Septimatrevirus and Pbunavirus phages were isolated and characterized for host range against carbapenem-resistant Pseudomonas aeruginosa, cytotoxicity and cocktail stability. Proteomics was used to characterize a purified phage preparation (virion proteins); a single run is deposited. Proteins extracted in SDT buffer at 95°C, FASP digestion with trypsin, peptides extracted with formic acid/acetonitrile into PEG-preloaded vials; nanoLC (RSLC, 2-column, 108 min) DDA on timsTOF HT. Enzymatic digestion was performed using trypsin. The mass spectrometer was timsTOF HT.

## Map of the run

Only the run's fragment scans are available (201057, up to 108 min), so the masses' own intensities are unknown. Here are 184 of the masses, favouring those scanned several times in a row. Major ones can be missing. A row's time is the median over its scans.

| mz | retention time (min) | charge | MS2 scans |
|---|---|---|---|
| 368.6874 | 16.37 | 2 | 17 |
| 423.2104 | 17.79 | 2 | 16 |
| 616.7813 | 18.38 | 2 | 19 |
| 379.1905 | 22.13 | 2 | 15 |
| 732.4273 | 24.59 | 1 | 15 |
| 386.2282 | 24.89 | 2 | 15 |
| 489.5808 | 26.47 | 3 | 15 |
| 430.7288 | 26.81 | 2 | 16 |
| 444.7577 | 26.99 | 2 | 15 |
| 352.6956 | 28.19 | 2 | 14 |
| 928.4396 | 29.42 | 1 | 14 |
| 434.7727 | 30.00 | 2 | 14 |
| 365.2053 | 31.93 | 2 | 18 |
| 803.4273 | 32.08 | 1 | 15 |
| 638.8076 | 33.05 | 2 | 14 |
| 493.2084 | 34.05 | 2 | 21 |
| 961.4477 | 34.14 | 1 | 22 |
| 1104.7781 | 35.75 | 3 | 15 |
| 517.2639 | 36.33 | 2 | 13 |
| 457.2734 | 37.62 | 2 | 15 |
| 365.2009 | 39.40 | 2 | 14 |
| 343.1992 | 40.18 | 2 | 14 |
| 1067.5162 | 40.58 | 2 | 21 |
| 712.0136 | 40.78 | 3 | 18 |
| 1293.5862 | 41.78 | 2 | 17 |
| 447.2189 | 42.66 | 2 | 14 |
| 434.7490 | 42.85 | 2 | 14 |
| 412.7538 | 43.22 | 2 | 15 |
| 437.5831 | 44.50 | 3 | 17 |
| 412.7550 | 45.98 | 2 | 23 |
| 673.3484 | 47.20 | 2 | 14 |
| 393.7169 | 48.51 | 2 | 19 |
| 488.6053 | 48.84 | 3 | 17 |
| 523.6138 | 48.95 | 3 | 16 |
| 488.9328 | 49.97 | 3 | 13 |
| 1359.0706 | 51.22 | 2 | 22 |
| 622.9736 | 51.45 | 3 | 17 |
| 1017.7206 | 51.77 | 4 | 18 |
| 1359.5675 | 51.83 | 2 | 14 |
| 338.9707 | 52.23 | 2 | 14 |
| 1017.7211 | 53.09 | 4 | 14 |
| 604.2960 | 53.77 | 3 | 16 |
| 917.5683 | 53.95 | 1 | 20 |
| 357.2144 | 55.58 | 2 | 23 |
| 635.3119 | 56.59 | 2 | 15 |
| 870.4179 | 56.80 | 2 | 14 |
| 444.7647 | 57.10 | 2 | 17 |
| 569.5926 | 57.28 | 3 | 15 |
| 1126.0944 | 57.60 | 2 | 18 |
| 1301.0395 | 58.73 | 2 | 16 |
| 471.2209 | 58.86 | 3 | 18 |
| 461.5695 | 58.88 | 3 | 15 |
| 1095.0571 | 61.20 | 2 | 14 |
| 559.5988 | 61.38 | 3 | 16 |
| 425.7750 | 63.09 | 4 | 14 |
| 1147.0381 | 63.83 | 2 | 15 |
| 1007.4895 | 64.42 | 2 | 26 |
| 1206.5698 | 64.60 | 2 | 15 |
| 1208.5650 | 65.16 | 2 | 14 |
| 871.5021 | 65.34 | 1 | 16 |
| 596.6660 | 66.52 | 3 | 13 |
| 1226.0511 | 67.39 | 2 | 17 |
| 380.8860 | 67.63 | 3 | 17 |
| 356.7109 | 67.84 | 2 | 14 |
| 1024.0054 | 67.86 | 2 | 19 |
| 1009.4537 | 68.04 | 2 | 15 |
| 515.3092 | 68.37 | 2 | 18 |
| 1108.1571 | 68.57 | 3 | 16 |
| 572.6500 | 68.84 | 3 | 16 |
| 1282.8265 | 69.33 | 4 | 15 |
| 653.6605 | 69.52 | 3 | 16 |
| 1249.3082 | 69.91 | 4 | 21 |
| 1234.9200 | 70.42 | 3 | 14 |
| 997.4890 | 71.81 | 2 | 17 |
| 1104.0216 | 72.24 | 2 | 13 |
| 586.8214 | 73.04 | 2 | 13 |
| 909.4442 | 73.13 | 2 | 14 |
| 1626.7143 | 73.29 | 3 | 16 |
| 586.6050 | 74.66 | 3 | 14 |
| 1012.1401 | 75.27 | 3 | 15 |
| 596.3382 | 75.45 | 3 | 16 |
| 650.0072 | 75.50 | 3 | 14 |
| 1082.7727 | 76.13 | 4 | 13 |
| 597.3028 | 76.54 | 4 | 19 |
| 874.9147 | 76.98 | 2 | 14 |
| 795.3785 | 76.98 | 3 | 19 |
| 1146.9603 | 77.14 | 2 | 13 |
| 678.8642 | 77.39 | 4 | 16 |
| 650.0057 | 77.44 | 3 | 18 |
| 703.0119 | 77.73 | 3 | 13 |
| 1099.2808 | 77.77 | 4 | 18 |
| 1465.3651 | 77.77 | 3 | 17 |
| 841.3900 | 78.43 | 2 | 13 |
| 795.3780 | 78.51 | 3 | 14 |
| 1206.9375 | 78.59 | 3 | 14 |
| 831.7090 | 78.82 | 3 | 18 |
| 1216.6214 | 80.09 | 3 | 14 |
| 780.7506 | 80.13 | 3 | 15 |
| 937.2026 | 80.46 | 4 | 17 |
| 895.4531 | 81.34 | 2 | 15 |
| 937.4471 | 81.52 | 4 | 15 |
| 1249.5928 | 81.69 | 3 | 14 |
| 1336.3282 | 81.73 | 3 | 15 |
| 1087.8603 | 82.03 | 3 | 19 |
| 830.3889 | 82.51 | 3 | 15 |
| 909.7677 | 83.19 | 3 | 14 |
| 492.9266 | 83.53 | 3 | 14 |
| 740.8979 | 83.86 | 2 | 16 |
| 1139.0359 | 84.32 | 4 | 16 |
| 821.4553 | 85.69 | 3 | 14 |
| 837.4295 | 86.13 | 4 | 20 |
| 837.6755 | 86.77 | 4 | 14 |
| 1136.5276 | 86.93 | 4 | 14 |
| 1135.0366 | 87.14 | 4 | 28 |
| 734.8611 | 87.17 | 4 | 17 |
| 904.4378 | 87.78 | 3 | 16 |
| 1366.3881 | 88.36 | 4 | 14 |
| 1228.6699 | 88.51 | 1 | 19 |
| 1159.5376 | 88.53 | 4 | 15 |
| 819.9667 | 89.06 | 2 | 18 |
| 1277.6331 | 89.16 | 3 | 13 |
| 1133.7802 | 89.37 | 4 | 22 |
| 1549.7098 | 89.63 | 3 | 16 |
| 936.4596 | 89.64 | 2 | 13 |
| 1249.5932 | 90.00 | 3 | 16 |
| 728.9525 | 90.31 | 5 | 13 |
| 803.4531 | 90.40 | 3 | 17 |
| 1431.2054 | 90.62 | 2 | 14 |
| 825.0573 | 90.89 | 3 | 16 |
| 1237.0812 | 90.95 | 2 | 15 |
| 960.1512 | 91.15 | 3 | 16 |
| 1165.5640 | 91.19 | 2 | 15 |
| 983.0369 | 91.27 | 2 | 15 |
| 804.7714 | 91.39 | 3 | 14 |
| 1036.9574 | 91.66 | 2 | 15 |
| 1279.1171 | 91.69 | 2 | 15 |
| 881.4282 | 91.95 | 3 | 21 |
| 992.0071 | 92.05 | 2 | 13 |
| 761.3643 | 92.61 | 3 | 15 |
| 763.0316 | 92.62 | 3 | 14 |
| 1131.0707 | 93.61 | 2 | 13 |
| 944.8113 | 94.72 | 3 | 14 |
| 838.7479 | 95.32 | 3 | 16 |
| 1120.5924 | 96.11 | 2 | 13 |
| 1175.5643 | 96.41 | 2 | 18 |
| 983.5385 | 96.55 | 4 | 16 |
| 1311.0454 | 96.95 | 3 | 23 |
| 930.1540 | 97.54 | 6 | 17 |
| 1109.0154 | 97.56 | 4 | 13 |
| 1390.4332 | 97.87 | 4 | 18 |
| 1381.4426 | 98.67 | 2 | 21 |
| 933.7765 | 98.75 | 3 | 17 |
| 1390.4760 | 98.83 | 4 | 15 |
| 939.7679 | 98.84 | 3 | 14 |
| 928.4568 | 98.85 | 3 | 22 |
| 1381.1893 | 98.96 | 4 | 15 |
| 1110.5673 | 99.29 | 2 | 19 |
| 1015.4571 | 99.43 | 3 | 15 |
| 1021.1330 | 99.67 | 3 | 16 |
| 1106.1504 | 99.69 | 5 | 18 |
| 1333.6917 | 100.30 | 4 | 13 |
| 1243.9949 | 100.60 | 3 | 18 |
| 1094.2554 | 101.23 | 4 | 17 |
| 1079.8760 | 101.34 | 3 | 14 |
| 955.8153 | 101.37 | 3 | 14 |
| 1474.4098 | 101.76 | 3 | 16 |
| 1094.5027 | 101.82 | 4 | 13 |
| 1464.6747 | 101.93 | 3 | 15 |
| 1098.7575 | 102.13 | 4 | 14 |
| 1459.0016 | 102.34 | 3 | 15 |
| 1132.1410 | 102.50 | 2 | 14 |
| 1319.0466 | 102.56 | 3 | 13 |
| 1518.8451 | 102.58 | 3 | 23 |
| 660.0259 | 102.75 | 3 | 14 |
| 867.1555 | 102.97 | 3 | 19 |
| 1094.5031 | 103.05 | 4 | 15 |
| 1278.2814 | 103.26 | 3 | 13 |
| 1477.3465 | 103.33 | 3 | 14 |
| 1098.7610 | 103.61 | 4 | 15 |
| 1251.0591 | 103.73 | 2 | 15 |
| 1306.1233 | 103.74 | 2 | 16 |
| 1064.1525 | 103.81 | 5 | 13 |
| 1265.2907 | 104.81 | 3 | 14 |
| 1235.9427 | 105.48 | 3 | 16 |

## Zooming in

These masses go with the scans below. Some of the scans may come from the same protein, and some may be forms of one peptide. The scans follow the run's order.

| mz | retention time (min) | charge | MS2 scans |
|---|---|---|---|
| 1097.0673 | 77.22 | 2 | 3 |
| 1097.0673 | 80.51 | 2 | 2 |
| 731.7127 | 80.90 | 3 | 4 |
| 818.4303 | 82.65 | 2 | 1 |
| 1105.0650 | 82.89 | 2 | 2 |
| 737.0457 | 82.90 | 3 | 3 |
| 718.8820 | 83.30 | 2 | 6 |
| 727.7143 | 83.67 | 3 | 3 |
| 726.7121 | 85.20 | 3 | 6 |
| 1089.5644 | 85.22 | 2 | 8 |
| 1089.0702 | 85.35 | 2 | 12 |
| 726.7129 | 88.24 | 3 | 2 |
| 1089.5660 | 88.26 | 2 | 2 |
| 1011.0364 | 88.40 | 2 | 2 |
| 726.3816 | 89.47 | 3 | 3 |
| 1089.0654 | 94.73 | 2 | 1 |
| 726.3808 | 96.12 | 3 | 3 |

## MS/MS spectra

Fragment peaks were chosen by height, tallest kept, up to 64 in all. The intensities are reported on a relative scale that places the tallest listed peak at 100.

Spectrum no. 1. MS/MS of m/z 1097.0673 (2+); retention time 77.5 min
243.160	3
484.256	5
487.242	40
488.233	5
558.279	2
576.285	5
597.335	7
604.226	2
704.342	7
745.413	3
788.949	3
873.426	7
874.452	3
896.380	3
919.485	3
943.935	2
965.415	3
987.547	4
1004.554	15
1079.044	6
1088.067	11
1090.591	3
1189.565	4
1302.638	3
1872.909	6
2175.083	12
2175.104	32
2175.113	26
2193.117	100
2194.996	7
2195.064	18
Peak assignments: {"576.285": "y4", "704.342": "y5 +Q", "1189.565": "y10", "1302.638": "y11 +I", "919.485": "y15++", "484.256": "b4", "597.335": "b5 +L", "1004.554": "b8 +FFI", "487.242": "y3-H2O", "488.233": "y3-NH3", "558.279": "y4-H2O", "874.452": "b7-NH3", "987.547": "b8-NH3", "1872.909": "b16-H2O", "1088.067": "precursor-H2O++", "2193.117": "precursor"}
Possible peptides: {"IQNQLFFIATQNAQAW[Oxidation]QR": "long shot"}
Source protein: Tail fiber protein (A0AB39AI84, Pseudomonas phage Baskent_P2_ICU), if the peptide is right

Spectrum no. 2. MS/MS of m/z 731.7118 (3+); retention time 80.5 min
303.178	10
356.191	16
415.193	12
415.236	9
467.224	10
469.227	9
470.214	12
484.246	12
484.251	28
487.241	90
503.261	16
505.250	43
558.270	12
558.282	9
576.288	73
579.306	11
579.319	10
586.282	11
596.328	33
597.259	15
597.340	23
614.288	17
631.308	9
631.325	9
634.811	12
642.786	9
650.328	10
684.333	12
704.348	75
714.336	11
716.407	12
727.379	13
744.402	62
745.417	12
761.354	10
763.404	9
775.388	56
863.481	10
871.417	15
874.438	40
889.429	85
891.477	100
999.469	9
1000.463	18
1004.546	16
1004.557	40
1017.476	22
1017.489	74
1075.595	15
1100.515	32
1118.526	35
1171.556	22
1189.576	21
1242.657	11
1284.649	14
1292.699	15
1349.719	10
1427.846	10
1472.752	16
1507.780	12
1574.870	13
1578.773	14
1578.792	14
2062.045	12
Peak assignments: {"303.178": "y2 +QR", "505.250": "y3 +W[Oxidation]", "576.288": "y4 +A", "704.348": "y5 +Q", "775.388": "y6 +A", "889.429": "y7 +N", "1017.489": "y8 +Q", "1118.526": "y9 +T", "1189.576": "y10 +A", "356.191": "b3 +IQN", "484.251": "b4 +Q", "597.340": "b5 +L", "744.402": "b6 +F", "891.477": "b7 +F", "1004.557": "b8 +I", "1075.595": "b9 +A", "487.241": "y3-H2O", "558.282": "y4-H2O", "1000.463": "y8-NH3", "1100.515": "y9-H2O", "1171.556": "y10-H2O", "586.282": "y10-H2O++", "1284.649": "y11-H2O", "1578.773": "y13-H2O", "2062.045": "y17-H2O", "467.224": "b4-NH3", "579.319": "b5-H2O", "727.379": "b6-NH3", "874.438": "b7-NH3", "1472.752": "b13-NH3", "716.407": "a6", "863.481": "a7", "415.193": "internal ATQN", "503.261": "internal NQLF"}
Possible peptides: {"IQNQLFFIATQNAQAW[Oxidation]QR": "very likely"}
Source protein: Tail fiber protein (A0AB39AI84, Pseudomonas phage Baskent_P2_ICU)

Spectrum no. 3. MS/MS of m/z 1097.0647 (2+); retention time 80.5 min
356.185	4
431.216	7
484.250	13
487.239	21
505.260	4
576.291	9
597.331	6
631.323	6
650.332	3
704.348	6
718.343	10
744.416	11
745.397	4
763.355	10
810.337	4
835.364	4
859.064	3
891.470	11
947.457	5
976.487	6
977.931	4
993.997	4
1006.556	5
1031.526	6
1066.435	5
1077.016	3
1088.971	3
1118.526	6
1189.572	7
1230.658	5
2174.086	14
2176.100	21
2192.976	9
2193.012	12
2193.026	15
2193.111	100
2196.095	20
The same neutral mass as scan 2, in a different charge state and at about the same time. Shared peaks include that scan's b5, b6, b7, y3, y4, y5, y9 and y10.
Peak assignments: {"505.260": "y3 +W[Oxidation]QR", "576.291": "y4 +A", "704.348": "y5 +Q", "1118.526": "y9", "1189.572": "y10 +A", "976.487": "y16++", "484.250": "b4", "597.331": "b5 +L", "744.416": "b6 +F", "891.470": "b7 +F", "487.239": "y3-H2O", "1031.526": "y17-H2O++", "2193.111": "precursor"}
Possible peptides: {"IQNQLFFIATQNAQAW[Oxidation]QR": "likely"}
Source protein: Tail fiber protein (A0AB39AI84, Pseudomonas phage Baskent_P2_ICU), if the peptide is right

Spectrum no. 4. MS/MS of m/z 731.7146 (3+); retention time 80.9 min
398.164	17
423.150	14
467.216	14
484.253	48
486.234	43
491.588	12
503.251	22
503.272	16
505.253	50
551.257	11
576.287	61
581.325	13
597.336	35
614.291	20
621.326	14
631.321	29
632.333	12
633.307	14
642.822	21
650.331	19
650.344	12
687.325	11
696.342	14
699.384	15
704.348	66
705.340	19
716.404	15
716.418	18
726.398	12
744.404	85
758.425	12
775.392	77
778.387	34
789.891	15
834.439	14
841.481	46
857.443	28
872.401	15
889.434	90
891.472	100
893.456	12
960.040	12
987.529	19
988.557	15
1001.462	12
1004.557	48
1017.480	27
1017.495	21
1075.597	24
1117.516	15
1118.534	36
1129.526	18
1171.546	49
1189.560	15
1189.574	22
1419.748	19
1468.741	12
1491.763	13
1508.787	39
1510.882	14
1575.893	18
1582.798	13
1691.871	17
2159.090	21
The same precursor as scan 2 and at about the same time. Recurring here: that scan's y3, y4, y5, y6, y7, y8, y9 and y10.
Peak assignments: {"505.253": "y3 +W[Oxidation]QR", "576.287": "y4 +A", "704.348": "y5 +Q", "775.392": "y6 +A", "889.434": "y7 +N", "1017.480": "y8 +Q", "1118.534": "y9 +T", "1189.574": "y10 +A", "484.253": "b4", "597.336": "b5 +L", "744.404": "b6 +F", "891.472": "b7 +F", "1004.557": "b8 +I", "1075.597": "b9 +A", "687.325": "y5-NH3", "872.401": "y7-NH3", "551.257": "y9-NH3++", "642.822": "y11-H2O++", "789.891": "y13-H2O++", "1691.871": "y14-H2O", "726.398": "b6-H2O", "987.529": "b8-NH3"}
Possible peptides: {"IQNQLFFIATQNAQAW[Oxidation]QR": "likely"}
Source protein: Tail fiber protein (A0AB39AI84, Pseudomonas phage Baskent_P2_ICU), if the peptide is right

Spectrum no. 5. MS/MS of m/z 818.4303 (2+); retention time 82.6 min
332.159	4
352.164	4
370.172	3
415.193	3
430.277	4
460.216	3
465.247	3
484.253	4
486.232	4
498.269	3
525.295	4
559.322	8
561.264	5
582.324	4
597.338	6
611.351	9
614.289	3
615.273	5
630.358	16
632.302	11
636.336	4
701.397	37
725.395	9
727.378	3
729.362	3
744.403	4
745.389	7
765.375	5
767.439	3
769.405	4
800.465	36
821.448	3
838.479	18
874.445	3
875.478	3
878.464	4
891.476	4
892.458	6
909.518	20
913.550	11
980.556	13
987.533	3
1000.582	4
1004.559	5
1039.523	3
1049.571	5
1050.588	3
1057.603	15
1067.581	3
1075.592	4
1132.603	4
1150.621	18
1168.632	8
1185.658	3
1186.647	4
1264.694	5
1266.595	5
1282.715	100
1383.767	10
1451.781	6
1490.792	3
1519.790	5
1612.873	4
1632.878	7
Compared with scan 2, this peptide measures about 557.27 Da lighter. Recurring here: scan 2's b4, b5, b6, b7, b8 and b9. Shifted by that mass: that scan's y7 to 332.159 (y3 here), y8 to 460.216 (y4 here), y9 to 561.264 (y5 here), y10 to 632.302 (y6 here).
Peak assignments: {"332.159": "y3 +NAQ", "460.216": "y4 +Q", "561.264": "y5 +T", "632.302": "y6 +A", "745.389": "y7 +I", "892.458": "y8 +F", "1039.523": "y9 +F", "484.253": "b4", "597.338": "b5 +L", "744.403": "b6 +F", "891.476": "b7 +F", "1004.559": "b8 +I", "1075.592": "b9 +A", "614.289": "y6-H2O", "615.273": "y6-NH3", "727.378": "b6-NH3", "874.445": "b7-NH3", "987.533": "b8-NH3"}
Possible peptides: {"IQNQLFFIATQNAQ": "near certain"}
Source protein: Tail fiber protein (A0AB39AI84, Pseudomonas phage Baskent_P2_ICU)

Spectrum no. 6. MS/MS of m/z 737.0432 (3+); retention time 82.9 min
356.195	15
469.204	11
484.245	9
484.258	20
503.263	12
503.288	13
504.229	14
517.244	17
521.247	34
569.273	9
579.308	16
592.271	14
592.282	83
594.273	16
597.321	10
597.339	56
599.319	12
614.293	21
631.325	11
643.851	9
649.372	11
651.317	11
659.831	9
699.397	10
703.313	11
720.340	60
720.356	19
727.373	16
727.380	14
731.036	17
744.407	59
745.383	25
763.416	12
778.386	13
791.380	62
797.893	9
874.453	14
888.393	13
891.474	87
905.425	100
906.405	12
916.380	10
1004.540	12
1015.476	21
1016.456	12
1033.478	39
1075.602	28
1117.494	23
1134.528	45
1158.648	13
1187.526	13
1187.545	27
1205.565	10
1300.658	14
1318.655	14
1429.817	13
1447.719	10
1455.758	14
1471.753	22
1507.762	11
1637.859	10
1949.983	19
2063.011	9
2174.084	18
Against scan 2, the neutral mass is about 15.99 Da heavier. The peaks in common include scan 2's b3, b4, b5, b6, b7, b8 and b9. Shifted by that mass: scan 2's y3 to 521.247, y4 to 592.282, y5 to 720.340, y6 to 791.380, y7 to 905.425.
Peak assignments: {"521.247": "y3 +W[Dioxidation]QR", "592.282": "y4 +A", "720.340": "y5 +Q", "791.380": "y6 +A", "905.425": "y7 +N", "1033.478": "y8 +Q", "517.244": "y8++", "1134.528": "y9 +T", "1205.565": "y10 +A", "1318.655": "y11 +I", "659.831": "y11++", "356.195": "b3 +IQN", "484.258": "b4 +Q", "597.339": "b5 +L", "744.407": "b6 +F", "891.474": "b7 +F", "1004.540": "b8 +I", "1075.602": "b9 +A", "504.229": "y3-NH3", "703.313": "y5-NH3", "888.393": "y7-NH3", "1016.456": "y8-NH3", "1117.494": "y9-NH3", "1187.545": "y10-H2O", "594.273": "y10-H2O++", "1300.658": "y11-H2O", "651.317": "y11-NH3++", "1447.719": "y12-H2O", "797.893": "y13-H2O++", "1949.983": "y16-H2O", "727.380": "b6-NH3", "874.453": "b7-NH3", "1158.648": "b10-H2O", "1471.753": "b13-H2O", "731.036": "precursor-H2O+++", "503.263": "internal NQLF"}
Possible peptides: {"IQNQLFFIATQNAQAW[Dioxidation]QR": "very likely"}
Source protein: Tail fiber protein (A0AB39AI84, Pseudomonas phage Baskent_P2_ICU)

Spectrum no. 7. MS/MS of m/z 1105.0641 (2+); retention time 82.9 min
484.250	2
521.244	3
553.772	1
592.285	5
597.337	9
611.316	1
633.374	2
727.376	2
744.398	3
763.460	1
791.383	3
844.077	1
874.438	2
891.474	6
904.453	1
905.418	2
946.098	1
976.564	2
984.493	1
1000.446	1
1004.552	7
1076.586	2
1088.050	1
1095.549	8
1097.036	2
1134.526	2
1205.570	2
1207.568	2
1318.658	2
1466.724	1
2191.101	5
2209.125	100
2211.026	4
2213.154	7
The same neutral mass as scan 6, at another charge and at about the same time. Shared peaks include scan 6's b8, y3, y4, y6, y7, y9, y10 and y11.
Peak assignments: {"521.244": "y3 +W[Dioxidation]QR", "592.285": "y4 +A", "791.383": "y6 +AQ", "905.418": "y7 +N", "1134.526": "y9 +TQ", "1205.570": "y10 +A", "1318.658": "y11 +I", "984.493": "y16++", "484.250": "b4", "597.337": "b5 +L", "744.398": "b6 +F", "891.474": "b7 +F", "1004.552": "b8 +I", "727.376": "b6-NH3", "874.438": "b7-NH3", "976.564": "a8", "2209.125": "precursor"}
Possible peptides: {"IQNQLFFIATQNAQAW[Dioxidation]QR": "very likely"}
Source protein: Tail fiber protein (A0AB39AI84, Pseudomonas phage Baskent_P2_ICU)

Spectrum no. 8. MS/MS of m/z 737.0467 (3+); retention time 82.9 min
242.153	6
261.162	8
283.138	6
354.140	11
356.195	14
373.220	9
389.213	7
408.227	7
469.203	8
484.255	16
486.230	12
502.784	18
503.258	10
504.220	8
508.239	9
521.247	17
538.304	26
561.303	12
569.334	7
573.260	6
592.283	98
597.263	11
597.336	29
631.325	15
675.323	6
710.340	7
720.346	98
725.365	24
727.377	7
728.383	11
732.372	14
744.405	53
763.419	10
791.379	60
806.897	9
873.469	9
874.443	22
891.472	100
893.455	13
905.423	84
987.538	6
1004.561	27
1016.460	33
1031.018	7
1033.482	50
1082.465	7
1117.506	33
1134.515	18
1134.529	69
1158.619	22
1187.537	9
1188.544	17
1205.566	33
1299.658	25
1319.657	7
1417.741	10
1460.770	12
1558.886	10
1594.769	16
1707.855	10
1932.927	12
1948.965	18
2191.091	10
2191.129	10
Same neutral mass as scan 7, at another charge and at about the same time. Shared peaks include scan 7's b7, b8, y3, y4, y6, y7, y9 and y10.
Peak assignments: {"521.247": "y3 +W[Dioxidation]QR", "592.283": "y4 +A", "720.346": "y5 +Q", "791.379": "y6 +A", "905.423": "y7 +N", "1033.482": "y8 +Q", "1134.529": "y9 +T", "1205.566": "y10 +A", "806.897": "y13++ +FFI", "242.153": "b2 +IQ", "356.195": "b3 +N", "484.255": "b4 +Q", "597.336": "b5 +L", "744.405": "b6 +F", "891.472": "b7 +F", "1004.561": "b8 +I", "504.220": "y3-NH3", "1016.460": "y8-NH3", "1117.506": "y9-NH3", "1188.544": "y10-NH3", "1594.769": "y13-H2O", "1707.855": "y14-H2O", "727.377": "b6-NH3", "873.469": "b7-H2O", "874.443": "b7-NH3", "987.538": "b8-NH3", "261.162": "internal LF", "408.227": "internal LFF", "503.258": "internal NQLF"}
Possible peptides: {"IQNQLFFIATQNAQAW[Dioxidation]QR": "very likely"}
Source protein: Tail fiber protein (A0AB39AI84, Pseudomonas phage Baskent_P2_ICU)

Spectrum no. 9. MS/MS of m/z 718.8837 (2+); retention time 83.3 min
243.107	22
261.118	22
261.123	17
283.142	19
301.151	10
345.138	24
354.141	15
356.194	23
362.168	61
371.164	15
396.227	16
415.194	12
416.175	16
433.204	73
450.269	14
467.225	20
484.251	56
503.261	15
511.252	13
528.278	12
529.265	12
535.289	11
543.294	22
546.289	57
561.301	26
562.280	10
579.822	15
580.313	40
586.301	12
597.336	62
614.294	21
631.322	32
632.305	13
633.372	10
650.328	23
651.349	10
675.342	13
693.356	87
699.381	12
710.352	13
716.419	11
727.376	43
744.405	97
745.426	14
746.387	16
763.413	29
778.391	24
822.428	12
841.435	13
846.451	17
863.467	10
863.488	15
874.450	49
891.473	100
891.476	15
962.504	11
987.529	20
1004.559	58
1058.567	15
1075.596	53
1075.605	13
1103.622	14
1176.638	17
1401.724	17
Against scan 5, the neutral mass is about 199.09 Da lighter. Shared peaks include that scan's b4, b5, b6, b7, b8 and b9. Moved by the same mass: scan 5's y4 to 261.118 (y2 here), y5 to 362.168 (y3 here), y6 to 433.204 (y4 here), y7 to 546.289 (y5 here), y8 to 693.356 (y6 here).
Peak assignments: {"261.118": "y2 +QN", "362.168": "y3 +T", "433.204": "y4 +A", "546.289": "y5 +I", "693.356": "y6 +F", "356.194": "b3 +IQN", "484.251": "b4 +Q", "597.336": "b5 +L", "744.405": "b6 +F", "891.473": "b7 +F", "1004.559": "b8 +I", "1075.596": "b9 +A", "1176.638": "b10 +T", "243.107": "y2-H2O", "345.138": "y3-NH3", "415.194": "y4-H2O", "416.175": "y4-NH3", "528.278": "y5-H2O", "529.265": "y5-NH3", "675.342": "y6-H2O", "467.225": "b4-NH3", "580.313": "b5-NH3", "727.376": "b6-NH3", "874.450": "b7-NH3", "987.529": "b8-NH3", "1058.567": "b9-NH3", "283.142": "internal ATQ-H2O", "301.151": "internal ATQ", "503.261": "internal NQLF"}
Possible peptides: {"IQNQLFFIATQN": "near certain"}
Source protein: Tail fiber protein (A0AB39AI84, Pseudomonas phage Baskent_P2_ICU)

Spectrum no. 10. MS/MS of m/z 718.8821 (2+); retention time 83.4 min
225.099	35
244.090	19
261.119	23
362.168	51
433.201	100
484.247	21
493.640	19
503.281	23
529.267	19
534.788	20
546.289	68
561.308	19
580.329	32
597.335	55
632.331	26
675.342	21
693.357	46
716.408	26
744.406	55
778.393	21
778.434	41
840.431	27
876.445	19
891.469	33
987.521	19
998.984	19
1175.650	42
Same precursor as scan 9 and at about the same time. Shared peaks include that scan's b5, b6, b7, y2, y3, y4, y5 and y6.
Peak assignments: {"261.119": "y2 +QN", "362.168": "y3 +T", "433.201": "y4 +A", "546.289": "y5 +I", "693.357": "y6 +F", "840.431": "y7 +F", "484.247": "b4", "597.335": "b5 +L", "744.406": "b6 +F", "891.469": "b7 +F", "244.090": "y2-NH3", "529.267": "y5-NH3", "675.342": "y6-H2O", "987.521": "b8-NH3", "716.408": "a6"}
Possible peptides: {"IQNQLFFIATQN": "near certain"}
Source protein: Tail fiber protein (A0AB39AI84, Pseudomonas phage Baskent_P2_ICU)

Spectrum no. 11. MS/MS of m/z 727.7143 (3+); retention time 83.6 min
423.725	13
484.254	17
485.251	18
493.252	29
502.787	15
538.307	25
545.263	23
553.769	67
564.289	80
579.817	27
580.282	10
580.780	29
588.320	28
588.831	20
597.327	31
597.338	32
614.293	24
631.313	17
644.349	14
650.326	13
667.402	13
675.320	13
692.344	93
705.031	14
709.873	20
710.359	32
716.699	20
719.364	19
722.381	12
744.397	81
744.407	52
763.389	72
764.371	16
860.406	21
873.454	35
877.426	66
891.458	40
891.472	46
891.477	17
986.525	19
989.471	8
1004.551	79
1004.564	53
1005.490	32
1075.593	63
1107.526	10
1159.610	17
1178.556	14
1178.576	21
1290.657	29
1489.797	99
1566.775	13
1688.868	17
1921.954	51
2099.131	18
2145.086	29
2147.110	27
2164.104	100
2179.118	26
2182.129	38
Against scan 2, this peptide measures about 11.99 Da lighter. The peaks in common include that scan's b4, b5, b6, b7, b8 and b9. Moved by the same mass: that scan's y3 to 493.252, y4 to 564.289, y5 to 692.344, y6 to 763.389, y7 to 877.426.
Peak assignments: {"493.252": "y3 +W[Trp->Kynurenin]QR", "564.289": "y4 +A", "692.344": "y5 +Q", "763.389": "y6 +A", "877.426": "y7 +N", "1005.490": "y8 +Q", "553.769": "y9++ +T", "1290.657": "y11 +IA", "719.364": "y12++ +F", "484.254": "b4", "597.338": "b5 +L", "744.407": "b6 +F", "891.472": "b7 +F", "1004.551": "b8 +I", "1075.593": "b9 +A", "1489.797": "b13", "1688.868": "b15 +QA", "675.320": "y5-NH3", "860.406": "y7-NH3", "545.263": "y9-NH3++", "580.282": "y10-H2O++", "580.780": "y10-NH3++", "710.359": "y12-H2O++", "1566.775": "y13-H2O", "1921.954": "y16-H2O", "873.454": "b7-H2O", "1159.610": "b10-NH3"}
Possible peptides: {"IQNQLFFIATQNAQAW[Trp->Kynurenin]QR": "very likely"}
Source protein: Tail fiber protein (A0AB39AI84, Pseudomonas phage Baskent_P2_ICU)

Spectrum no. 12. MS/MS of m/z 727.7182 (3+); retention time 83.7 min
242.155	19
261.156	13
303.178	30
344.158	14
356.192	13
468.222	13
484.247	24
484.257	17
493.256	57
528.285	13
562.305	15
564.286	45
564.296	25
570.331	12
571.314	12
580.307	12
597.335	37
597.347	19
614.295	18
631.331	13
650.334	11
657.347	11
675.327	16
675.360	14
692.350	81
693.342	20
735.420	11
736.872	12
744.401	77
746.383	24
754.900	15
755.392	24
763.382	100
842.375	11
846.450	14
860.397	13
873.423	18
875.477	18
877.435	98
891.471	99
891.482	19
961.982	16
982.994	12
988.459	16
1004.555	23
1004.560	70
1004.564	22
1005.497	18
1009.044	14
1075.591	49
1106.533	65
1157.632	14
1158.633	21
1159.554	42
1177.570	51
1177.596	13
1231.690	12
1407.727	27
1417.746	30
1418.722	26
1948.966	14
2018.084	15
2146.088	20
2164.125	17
Same precursor as scan 11 and at about the same time. Recurring here: scan 11's b8, b9, y3, y4, y5, y6, y7 and y8.
Peak assignments: {"303.178": "y2 +QR", "493.256": "y3 +W[Trp->Kynurenin]", "564.286": "y4 +A", "692.350": "y5 +Q", "763.382": "y6 +A", "877.435": "y7 +N", "1005.497": "y8 +Q", "1106.533": "y9 +T", "1177.570": "y10 +A", "356.192": "b3 +IQN", "484.247": "b4 +Q", "597.335": "b5 +L", "744.401": "b6 +F", "891.471": "b7 +F", "1004.555": "b8 +I", "1075.591": "b9 +A", "1418.722": "b12 +TQN", "675.327": "y5-NH3", "860.397": "y7-NH3", "988.459": "y8-NH3", "1159.554": "y10-H2O", "961.982": "y16-NH3++", "580.307": "b5-NH3", "1158.633": "b10-H2O", "344.158": "internal TQN"}
Possible peptides: {"IQNQLFFIATQNAQAW[Trp->Kynurenin]QR": "very likely"}
Source protein: Tail fiber protein (A0AB39AI84, Pseudomonas phage Baskent_P2_ICU)

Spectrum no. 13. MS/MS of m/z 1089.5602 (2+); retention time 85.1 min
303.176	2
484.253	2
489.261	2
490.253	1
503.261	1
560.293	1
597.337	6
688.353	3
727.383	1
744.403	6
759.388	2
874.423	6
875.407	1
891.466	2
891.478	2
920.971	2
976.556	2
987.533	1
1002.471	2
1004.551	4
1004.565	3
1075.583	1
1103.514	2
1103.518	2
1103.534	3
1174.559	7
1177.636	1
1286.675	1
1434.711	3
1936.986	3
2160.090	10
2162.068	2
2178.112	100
Compared with scan 11, the neutral mass is about 3.02 Da lighter. Recurring here: that scan's b4, b5, b6, b7, b8 and b9. Moved by the same mass: scan 11's y7 to 874.423, y8 to 1002.471.
Peak assignments: {"303.176": "y2 +QR", "489.261": "y3 +W", "560.293": "y4 +A", "688.353": "y5 +Q", "759.388": "y6 +A", "874.423": "y7 +N[Deamidated]", "1002.471": "y8 +Q", "1103.518": "y9 +T", "1174.559": "y10 +A", "1434.711": "y12 +FI", "1936.986": "y16", "484.253": "b4", "597.337": "b5 +L", "744.403": "b6 +F", "891.478": "b7 +F", "1004.551": "b8 +I", "1075.583": "b9 +A", "727.383": "b6-NH3", "987.533": "b8-NH3", "1286.675": "b11-H2O", "976.556": "a8", "2178.112": "precursor", "503.261": "internal NQLF"}
Possible peptides: {"IQNQLFFIATQN[Deamidated]AQAWQR": "near certain"}
Source protein: Tail fiber protein (A0AB39AI84, Pseudomonas phage Baskent_P2_ICU)

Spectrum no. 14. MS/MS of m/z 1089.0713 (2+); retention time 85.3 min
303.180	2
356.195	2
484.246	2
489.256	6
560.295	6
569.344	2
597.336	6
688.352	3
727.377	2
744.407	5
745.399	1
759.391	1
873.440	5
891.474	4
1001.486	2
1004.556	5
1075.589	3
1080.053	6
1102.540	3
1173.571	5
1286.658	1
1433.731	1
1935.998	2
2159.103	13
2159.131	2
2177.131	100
Relative to scan 13, this peptide measures about 0.98 Da lighter. Recurring here: that scan's b7, b8, b9, y2, y3, y4, y5 and y6. Shifted by that mass: that scan's y7 to 873.440, y8 to 1001.486, y9 to 1102.540, y10 to 1173.571, y12 to 1433.731.
Peak assignments: {"303.180": "y2 +QR", "489.256": "y3 +W", "560.295": "y4 +A", "688.352": "y5 +Q", "759.391": "y6 +A", "873.440": "y7 +N", "1001.486": "y8 +Q", "1102.540": "y9 +T", "1173.571": "y10 +A", "1286.658": "y11 +I", "1433.731": "y12 +F", "1935.998": "y16", "356.195": "b3 +IQN", "484.246": "b4 +Q", "597.336": "b5 +L", "744.407": "b6 +F", "891.474": "b7 +F", "1004.556": "b8 +I", "1075.589": "b9 +A", "727.377": "b6-NH3", "569.344": "a5", "1080.053": "precursor-H2O++", "2177.131": "precursor"}
Possible peptides: {"IQNQLFFIATQNAQAWQR": "near certain"}
Source protein: Tail fiber protein (A0AB39AI84, Pseudomonas phage Baskent_P2_ICU)

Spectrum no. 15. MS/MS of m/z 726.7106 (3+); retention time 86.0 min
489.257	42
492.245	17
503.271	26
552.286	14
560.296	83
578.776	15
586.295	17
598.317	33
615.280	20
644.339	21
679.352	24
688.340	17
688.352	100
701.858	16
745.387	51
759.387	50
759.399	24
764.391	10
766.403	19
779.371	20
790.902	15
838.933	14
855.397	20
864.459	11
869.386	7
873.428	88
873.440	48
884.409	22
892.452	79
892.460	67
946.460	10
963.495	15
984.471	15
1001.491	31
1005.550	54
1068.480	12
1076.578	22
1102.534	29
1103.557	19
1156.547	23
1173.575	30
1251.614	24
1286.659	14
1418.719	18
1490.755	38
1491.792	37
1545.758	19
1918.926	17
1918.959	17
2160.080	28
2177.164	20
The same neutral mass as scan 13, at another charge. A modification may sit on another residue here, which would move the fragments between the two sites. Shared peaks include scan 13's y3, y4, y5 and y6.
Peak assignments: {"489.257": "y3 +WQR", "560.296": "y4 +A", "688.352": "y5 +Q", "759.387": "y6 +A", "873.428": "y7 +N", "1001.491": "y8 +Q", "1102.534": "y9 +T", "1173.575": "y10 +A", "1286.659": "y11 +I", "790.902": "y13++ +FF", "598.317": "b5", "745.387": "b6 +F", "892.460": "b7 +F", "1005.550": "b8 +I", "1076.578": "b9 +A", "1490.755": "b13", "984.471": "y8-NH3", "1156.547": "y10-NH3", "578.776": "y10-NH3++", "838.933": "y14-NH3++", "1918.959": "y16-H2O", "864.459": "a7"}
Possible peptides: {"IQN[Deamidated]QLFFIATQNAQAWQR": "likely", "IQ[Deamidated]NQLFFIATQNAQAWQR": "long shot", "IQNQ[Deamidated]LFFIATQNAQAWQR": "long shot"}
Source protein: Tail fiber protein (A0AB39AI84, Pseudomonas phage Baskent_P2_ICU)

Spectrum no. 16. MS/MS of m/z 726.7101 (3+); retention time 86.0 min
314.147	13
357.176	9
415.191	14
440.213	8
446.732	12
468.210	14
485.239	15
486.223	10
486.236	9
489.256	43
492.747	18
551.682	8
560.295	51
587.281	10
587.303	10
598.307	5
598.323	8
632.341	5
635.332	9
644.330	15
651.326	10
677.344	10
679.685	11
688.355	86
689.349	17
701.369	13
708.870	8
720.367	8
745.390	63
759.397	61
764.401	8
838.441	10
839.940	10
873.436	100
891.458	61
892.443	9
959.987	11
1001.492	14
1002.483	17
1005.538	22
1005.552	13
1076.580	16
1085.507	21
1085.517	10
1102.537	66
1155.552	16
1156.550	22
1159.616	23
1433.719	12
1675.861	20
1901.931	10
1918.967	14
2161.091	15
The same neutral mass as scan 13, at another charge. A modification may sit on another residue here, which would move the fragments between the two sites. Shared peaks include scan 13's y3, y4, y5 and y6.
Peak assignments: {"489.256": "y3 +WQR", "560.295": "y4 +A", "688.355": "y5 +Q", "759.397": "y6 +A", "873.436": "y7 +N", "1001.492": "y8 +Q", "1102.537": "y9 +T", "587.281": "y10++ +A", "1433.719": "y12 +FI", "357.176": "b3 +IQN[Deamidated]", "485.239": "b4 +Q", "598.323": "b5 +L", "745.390": "b6 +F", "892.443": "b7 +F", "1005.538": "b8 +I", "1076.580": "b9 +A", "1085.517": "y9-NH3", "1155.552": "y10-H2O", "1156.550": "y10-NH3", "635.332": "y11-NH3++", "1675.861": "y14-H2O", "838.441": "y14-H2O++", "1918.967": "y16-H2O", "959.987": "y16-H2O++", "468.210": "b4-NH3", "1159.616": "b10-H2O", "314.147": "internal QNA", "415.191": "internal ATQN"}
Possible peptides: {"IQN[Deamidated]QLFFIATQNAQAWQR": "toss-up", "IQ[Deamidated]NQLFFIATQNAQAWQR": "long shot"}
Source protein: Tail fiber protein (A0AB39AI84, Pseudomonas phage Baskent_P2_ICU)

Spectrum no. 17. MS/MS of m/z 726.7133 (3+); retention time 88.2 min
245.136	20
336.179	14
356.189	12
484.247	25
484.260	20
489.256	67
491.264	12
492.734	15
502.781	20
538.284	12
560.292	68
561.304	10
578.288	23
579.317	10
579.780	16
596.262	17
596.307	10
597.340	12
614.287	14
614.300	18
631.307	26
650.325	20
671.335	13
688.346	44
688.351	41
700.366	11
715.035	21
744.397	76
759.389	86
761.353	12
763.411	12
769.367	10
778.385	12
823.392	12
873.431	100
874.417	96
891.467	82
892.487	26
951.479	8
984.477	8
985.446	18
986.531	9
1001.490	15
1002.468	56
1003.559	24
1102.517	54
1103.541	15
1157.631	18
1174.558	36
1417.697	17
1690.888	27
The same neutral mass as scan 13, in a different charge state, but 3 min later. Shared peaks include that scan's y3, y4, y5, y6, y7, y8, y9 and y10.
Peak assignments: {"489.256": "y3 +WQR", "245.136": "y3++", "560.292": "y4 +A", "688.351": "y5 +Q", "759.389": "y6 +A", "874.417": "y7 +N[Deamidated]", "1002.468": "y8 +Q", "1103.541": "y9 +T", "1174.558": "y10 +A", "356.189": "b3 +IQN", "484.247": "b4 +Q", "597.340": "b5 +L", "744.397": "b6 +F", "891.467": "b7 +F", "671.335": "y5-NH3", "985.446": "y8-NH3", "1417.697": "y12-NH3", "579.317": "b5-H2O", "986.531": "b8-H2O"}
Possible peptides: {"IQNQLFFIATQN[Deamidated]AQAWQR": "very likely", "IQNQLFFIATQ[Deamidated]NAQAWQR": "long shot"}
Source protein: Tail fiber protein (A0AB39AI84, Pseudomonas phage Baskent_P2_ICU)

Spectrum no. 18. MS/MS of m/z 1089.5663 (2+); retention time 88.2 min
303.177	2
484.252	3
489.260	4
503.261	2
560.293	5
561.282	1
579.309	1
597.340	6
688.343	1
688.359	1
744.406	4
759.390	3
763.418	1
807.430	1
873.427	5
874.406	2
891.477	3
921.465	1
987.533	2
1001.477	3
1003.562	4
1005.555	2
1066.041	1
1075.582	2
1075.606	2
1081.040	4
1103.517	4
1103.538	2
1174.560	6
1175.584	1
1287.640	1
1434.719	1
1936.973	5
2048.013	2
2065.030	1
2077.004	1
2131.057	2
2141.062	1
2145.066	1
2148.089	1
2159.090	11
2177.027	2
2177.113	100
The same neutral mass as scan 17, at another charge and at about the same time. Recurring here: that scan's b7, y3, y4, y5, y6, y7, y9 and y10.
Peak assignments: {"303.177": "y2 +QR", "489.260": "y3 +W", "560.293": "y4 +A", "688.359": "y5 +Q", "759.390": "y6 +A", "874.406": "y7 +N[Deamidated]", "1103.517": "y9 +TQ", "1174.560": "y10 +A", "1287.640": "y11 +I", "1434.719": "y12 +F", "1936.973": "y16", "2065.030": "y17 +Q", "484.252": "b4", "597.340": "b5 +L", "744.406": "b6 +F", "891.477": "b7 +F", "1075.582": "b9 +IA", "2048.013": "y17-NH3", "987.533": "b8-NH3", "1081.040": "precursor-NH3++", "503.261": "internal NQLF"}
Possible peptides: {"IQNQLFFIATQN[Deamidated]AQAWQR": "toss-up", "IQNQLFFIATQ[Deamidated]NAQAWQR": "toss-up"}
Source protein: Tail fiber protein (A0AB39AI84, Pseudomonas phage Baskent_P2_ICU)

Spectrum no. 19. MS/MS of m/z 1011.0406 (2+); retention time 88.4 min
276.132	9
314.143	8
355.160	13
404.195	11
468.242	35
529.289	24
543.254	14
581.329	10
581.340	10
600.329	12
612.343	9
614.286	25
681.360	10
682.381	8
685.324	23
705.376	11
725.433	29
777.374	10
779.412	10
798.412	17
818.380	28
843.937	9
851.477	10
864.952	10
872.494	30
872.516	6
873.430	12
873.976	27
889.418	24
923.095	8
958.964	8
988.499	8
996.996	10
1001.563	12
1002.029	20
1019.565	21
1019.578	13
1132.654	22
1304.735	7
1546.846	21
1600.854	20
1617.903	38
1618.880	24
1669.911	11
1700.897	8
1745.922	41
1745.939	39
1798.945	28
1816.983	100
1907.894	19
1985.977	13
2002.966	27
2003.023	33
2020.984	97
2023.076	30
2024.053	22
Peak assignments: {"276.132": "y2 +AW", "404.195": "y3 +Q", "818.380": "y7", "889.418": "y8 +A", "612.343": "b5", "725.433": "b6 +L", "872.494": "b7 +F", "1019.565": "b8 +F", "1132.654": "b9 +I", "1304.735": "b11 +AT", "1546.846": "b13 +QN", "1617.903": "b14 +A", "1745.939": "b15 +Q", "1816.983": "b16 +A", "1001.563": "b8-H2O", "1600.854": "b14-NH3", "864.952": "b15-NH3++", "1798.945": "b16-H2O", "1002.029": "precursor-H2O++"}
Possible peptides: {"KIQNQLFFIATQNAQAW": "near certain"}
Source protein: Tail fiber protein (A0AB39AI84, Pseudomonas phage Baskent_P2_ICU)

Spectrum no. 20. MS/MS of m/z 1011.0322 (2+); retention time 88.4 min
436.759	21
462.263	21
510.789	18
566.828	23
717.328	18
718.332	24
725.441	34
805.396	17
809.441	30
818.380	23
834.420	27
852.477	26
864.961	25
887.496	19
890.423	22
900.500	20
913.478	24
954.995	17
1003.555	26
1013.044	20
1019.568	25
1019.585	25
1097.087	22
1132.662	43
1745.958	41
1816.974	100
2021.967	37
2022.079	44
The same precursor as scan 19 and at about the same time. Recurring here: that scan's b6, b8, b9, b15, b16 and y7.
Peak assignments: {"717.328": "y6", "818.380": "y7 +T", "725.441": "b6", "1019.568": "b8 +FF", "1132.662": "b9 +I", "566.828": "b9++", "809.441": "b14++", "1745.958": "b15 +Q", "1816.974": "b16 +A", "864.961": "b15-NH3++"}
Possible peptides: {"KIQNQLFFIATQNAQAW": "near certain"}
Source protein: Tail fiber protein (A0AB39AI84, Pseudomonas phage Baskent_P2_ICU)

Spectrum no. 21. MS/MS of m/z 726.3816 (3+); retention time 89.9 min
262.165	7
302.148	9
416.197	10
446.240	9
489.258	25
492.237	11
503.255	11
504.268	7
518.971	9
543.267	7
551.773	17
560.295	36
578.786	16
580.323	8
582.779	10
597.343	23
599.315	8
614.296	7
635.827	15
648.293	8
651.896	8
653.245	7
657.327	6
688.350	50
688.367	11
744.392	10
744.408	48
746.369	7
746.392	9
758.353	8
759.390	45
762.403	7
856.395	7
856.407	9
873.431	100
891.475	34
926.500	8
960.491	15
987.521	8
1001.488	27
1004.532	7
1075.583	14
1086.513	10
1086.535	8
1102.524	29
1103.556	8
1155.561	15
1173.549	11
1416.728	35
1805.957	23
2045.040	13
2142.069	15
The same neutral mass as scan 14, in a different charge state, but 5 min later. The peaks in common include that scan's b9, y3, y4, y5, y6, y7, y8 and y9.
Peak assignments: {"489.258": "y3 +WQR", "560.295": "y4 +A", "688.350": "y5 +Q", "759.390": "y6 +A", "873.431": "y7 +N", "1001.488": "y8 +Q", "1102.524": "y9 +T", "551.773": "y9++", "597.343": "b5", "744.408": "b6 +F", "891.475": "b7 +F", "1075.583": "b9 +IA", "543.267": "y4-NH3", "856.407": "y7-NH3", "1155.561": "y10-H2O", "578.786": "y10-NH3++", "987.521": "b8-NH3"}
Possible peptides: {"IQNQLFFIATQNAQAWQR": "near certain"}
Source protein: Tail fiber protein (A0AB39AI84, Pseudomonas phage Baskent_P2_ICU)

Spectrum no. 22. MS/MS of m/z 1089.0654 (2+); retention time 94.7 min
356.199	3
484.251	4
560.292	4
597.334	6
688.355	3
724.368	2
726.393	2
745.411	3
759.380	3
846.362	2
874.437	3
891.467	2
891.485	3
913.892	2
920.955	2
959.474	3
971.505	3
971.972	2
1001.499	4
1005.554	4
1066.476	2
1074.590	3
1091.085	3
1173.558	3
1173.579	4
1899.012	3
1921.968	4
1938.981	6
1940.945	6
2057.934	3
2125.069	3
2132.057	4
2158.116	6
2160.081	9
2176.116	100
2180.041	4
The same neutral mass as scan 21, at another charge, but 5 min later. Recurring here: that scan's b5, b7, y4, y5, y6 and y8.
Peak assignments: {"560.292": "y4", "688.355": "y5 +Q", "759.380": "y6 +A", "1001.499": "y8 +QN", "1173.579": "y10 +AT", "356.199": "b3 +IQN", "484.251": "b4 +Q", "597.334": "b5 +L", "891.467": "b7 +FF", "959.474": "y16-H2O++", "726.393": "b6-H2O", "874.437": "b7-NH3"}
Possible peptides: {"IQNQLFFIATQNAQAWQR": "near certain"}
Source protein: Tail fiber protein (A0AB39AI84, Pseudomonas phage Baskent_P2_ICU)

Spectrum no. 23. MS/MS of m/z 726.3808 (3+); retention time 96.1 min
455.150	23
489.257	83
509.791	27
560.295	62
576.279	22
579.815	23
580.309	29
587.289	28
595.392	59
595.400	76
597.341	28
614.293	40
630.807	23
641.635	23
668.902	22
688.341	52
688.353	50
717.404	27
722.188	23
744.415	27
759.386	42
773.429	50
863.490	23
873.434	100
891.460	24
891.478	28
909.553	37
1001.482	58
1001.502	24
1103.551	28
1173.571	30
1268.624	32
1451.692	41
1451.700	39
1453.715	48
The same precursor as scan 21, but 6 min later. The peaks in common include that scan's b6, b7, y3, y4, y5, y6, y7 and y8.
Peak assignments: {"489.257": "y3 +WQR", "560.295": "y4 +A", "688.353": "y5 +Q", "759.386": "y6 +A", "873.434": "y7 +N", "1001.482": "y8 +Q", "1173.571": "y10 +AT", "587.289": "y10++", "597.341": "b5", "744.415": "b6 +F", "891.478": "b7 +F", "580.309": "b5-NH3"}
Possible peptides: {"IQNQLFFIATQNAQAWQR": "near certain"}
Source protein: Tail fiber protein (A0AB39AI84, Pseudomonas phage Baskent_P2_ICU)

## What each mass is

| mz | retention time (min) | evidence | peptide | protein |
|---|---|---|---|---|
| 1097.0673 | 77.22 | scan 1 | IQNQLFFIATQNAQAW[Oxidation]QR (only a guess) | Tail fiber protein (A0AB39AI84), if the peptide is right |
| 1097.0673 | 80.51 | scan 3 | IQNQLFFIATQNAQAW[Oxidation]QR (uncertain) | Tail fiber protein (A0AB39AI84), if the peptide is right |
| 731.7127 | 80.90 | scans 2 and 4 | IQNQLFFIATQNAQAW[Oxidation]QR | Tail fiber protein (A0AB39AI84) |
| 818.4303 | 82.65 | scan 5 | IQNQLFFIATQNAQ | Tail fiber protein (A0AB39AI84) |
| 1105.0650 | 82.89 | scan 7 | IQNQLFFIATQNAQAW[Dioxidation]QR | Tail fiber protein (A0AB39AI84) |
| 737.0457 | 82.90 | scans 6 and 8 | IQNQLFFIATQNAQAW[Dioxidation]QR | Tail fiber protein (A0AB39AI84) |
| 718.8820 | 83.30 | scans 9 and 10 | IQNQLFFIATQN | Tail fiber protein (A0AB39AI84) |
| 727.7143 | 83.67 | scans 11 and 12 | IQNQLFFIATQNAQAW[Trp->Kynurenin]QR | Tail fiber protein (A0AB39AI84) |
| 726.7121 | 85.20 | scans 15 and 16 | IQN[Deamidated]QLFFIATQNAQAWQR (site uncertain) | Tail fiber protein (A0AB39AI84) |
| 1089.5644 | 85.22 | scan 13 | IQNQLFFIATQN[Deamidated]AQAWQR | Tail fiber protein (A0AB39AI84) |
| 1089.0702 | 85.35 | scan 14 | IQNQLFFIATQNAQAWQR | Tail fiber protein (A0AB39AI84) |
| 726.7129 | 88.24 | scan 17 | IQNQLFFIATQN[Deamidated]AQAWQR (site uncertain) | Tail fiber protein (A0AB39AI84) |
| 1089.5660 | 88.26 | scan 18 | IQNQLFFIATQN[Deamidated]AQAWQR (site uncertain) | Tail fiber protein (A0AB39AI84) |
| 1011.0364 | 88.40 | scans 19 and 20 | KIQNQLFFIATQNAQAW | Tail fiber protein (A0AB39AI84) |
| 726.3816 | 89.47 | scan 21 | IQNQLFFIATQNAQAWQR | Tail fiber protein (A0AB39AI84) |
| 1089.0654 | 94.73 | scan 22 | IQNQLFFIATQNAQAWQR | Tail fiber protein (A0AB39AI84) |
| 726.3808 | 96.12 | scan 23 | IQNQLFFIATQNAQAWQR | Tail fiber protein (A0AB39AI84) |

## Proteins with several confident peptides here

- Scans 2, 5, 6, 7, 8, 9, 10, 11, 12, 13, 14, 15, 16, 17, 18, 19, 20, 21, 22 and 23: 4 peptides of Tail fiber protein (A0AB39AI84, Pseudomonas phage Baskent_P2_ICU). These scans cover residues 56-74 of its 964 residues. Scans 1, 3 and 4 may belong here too.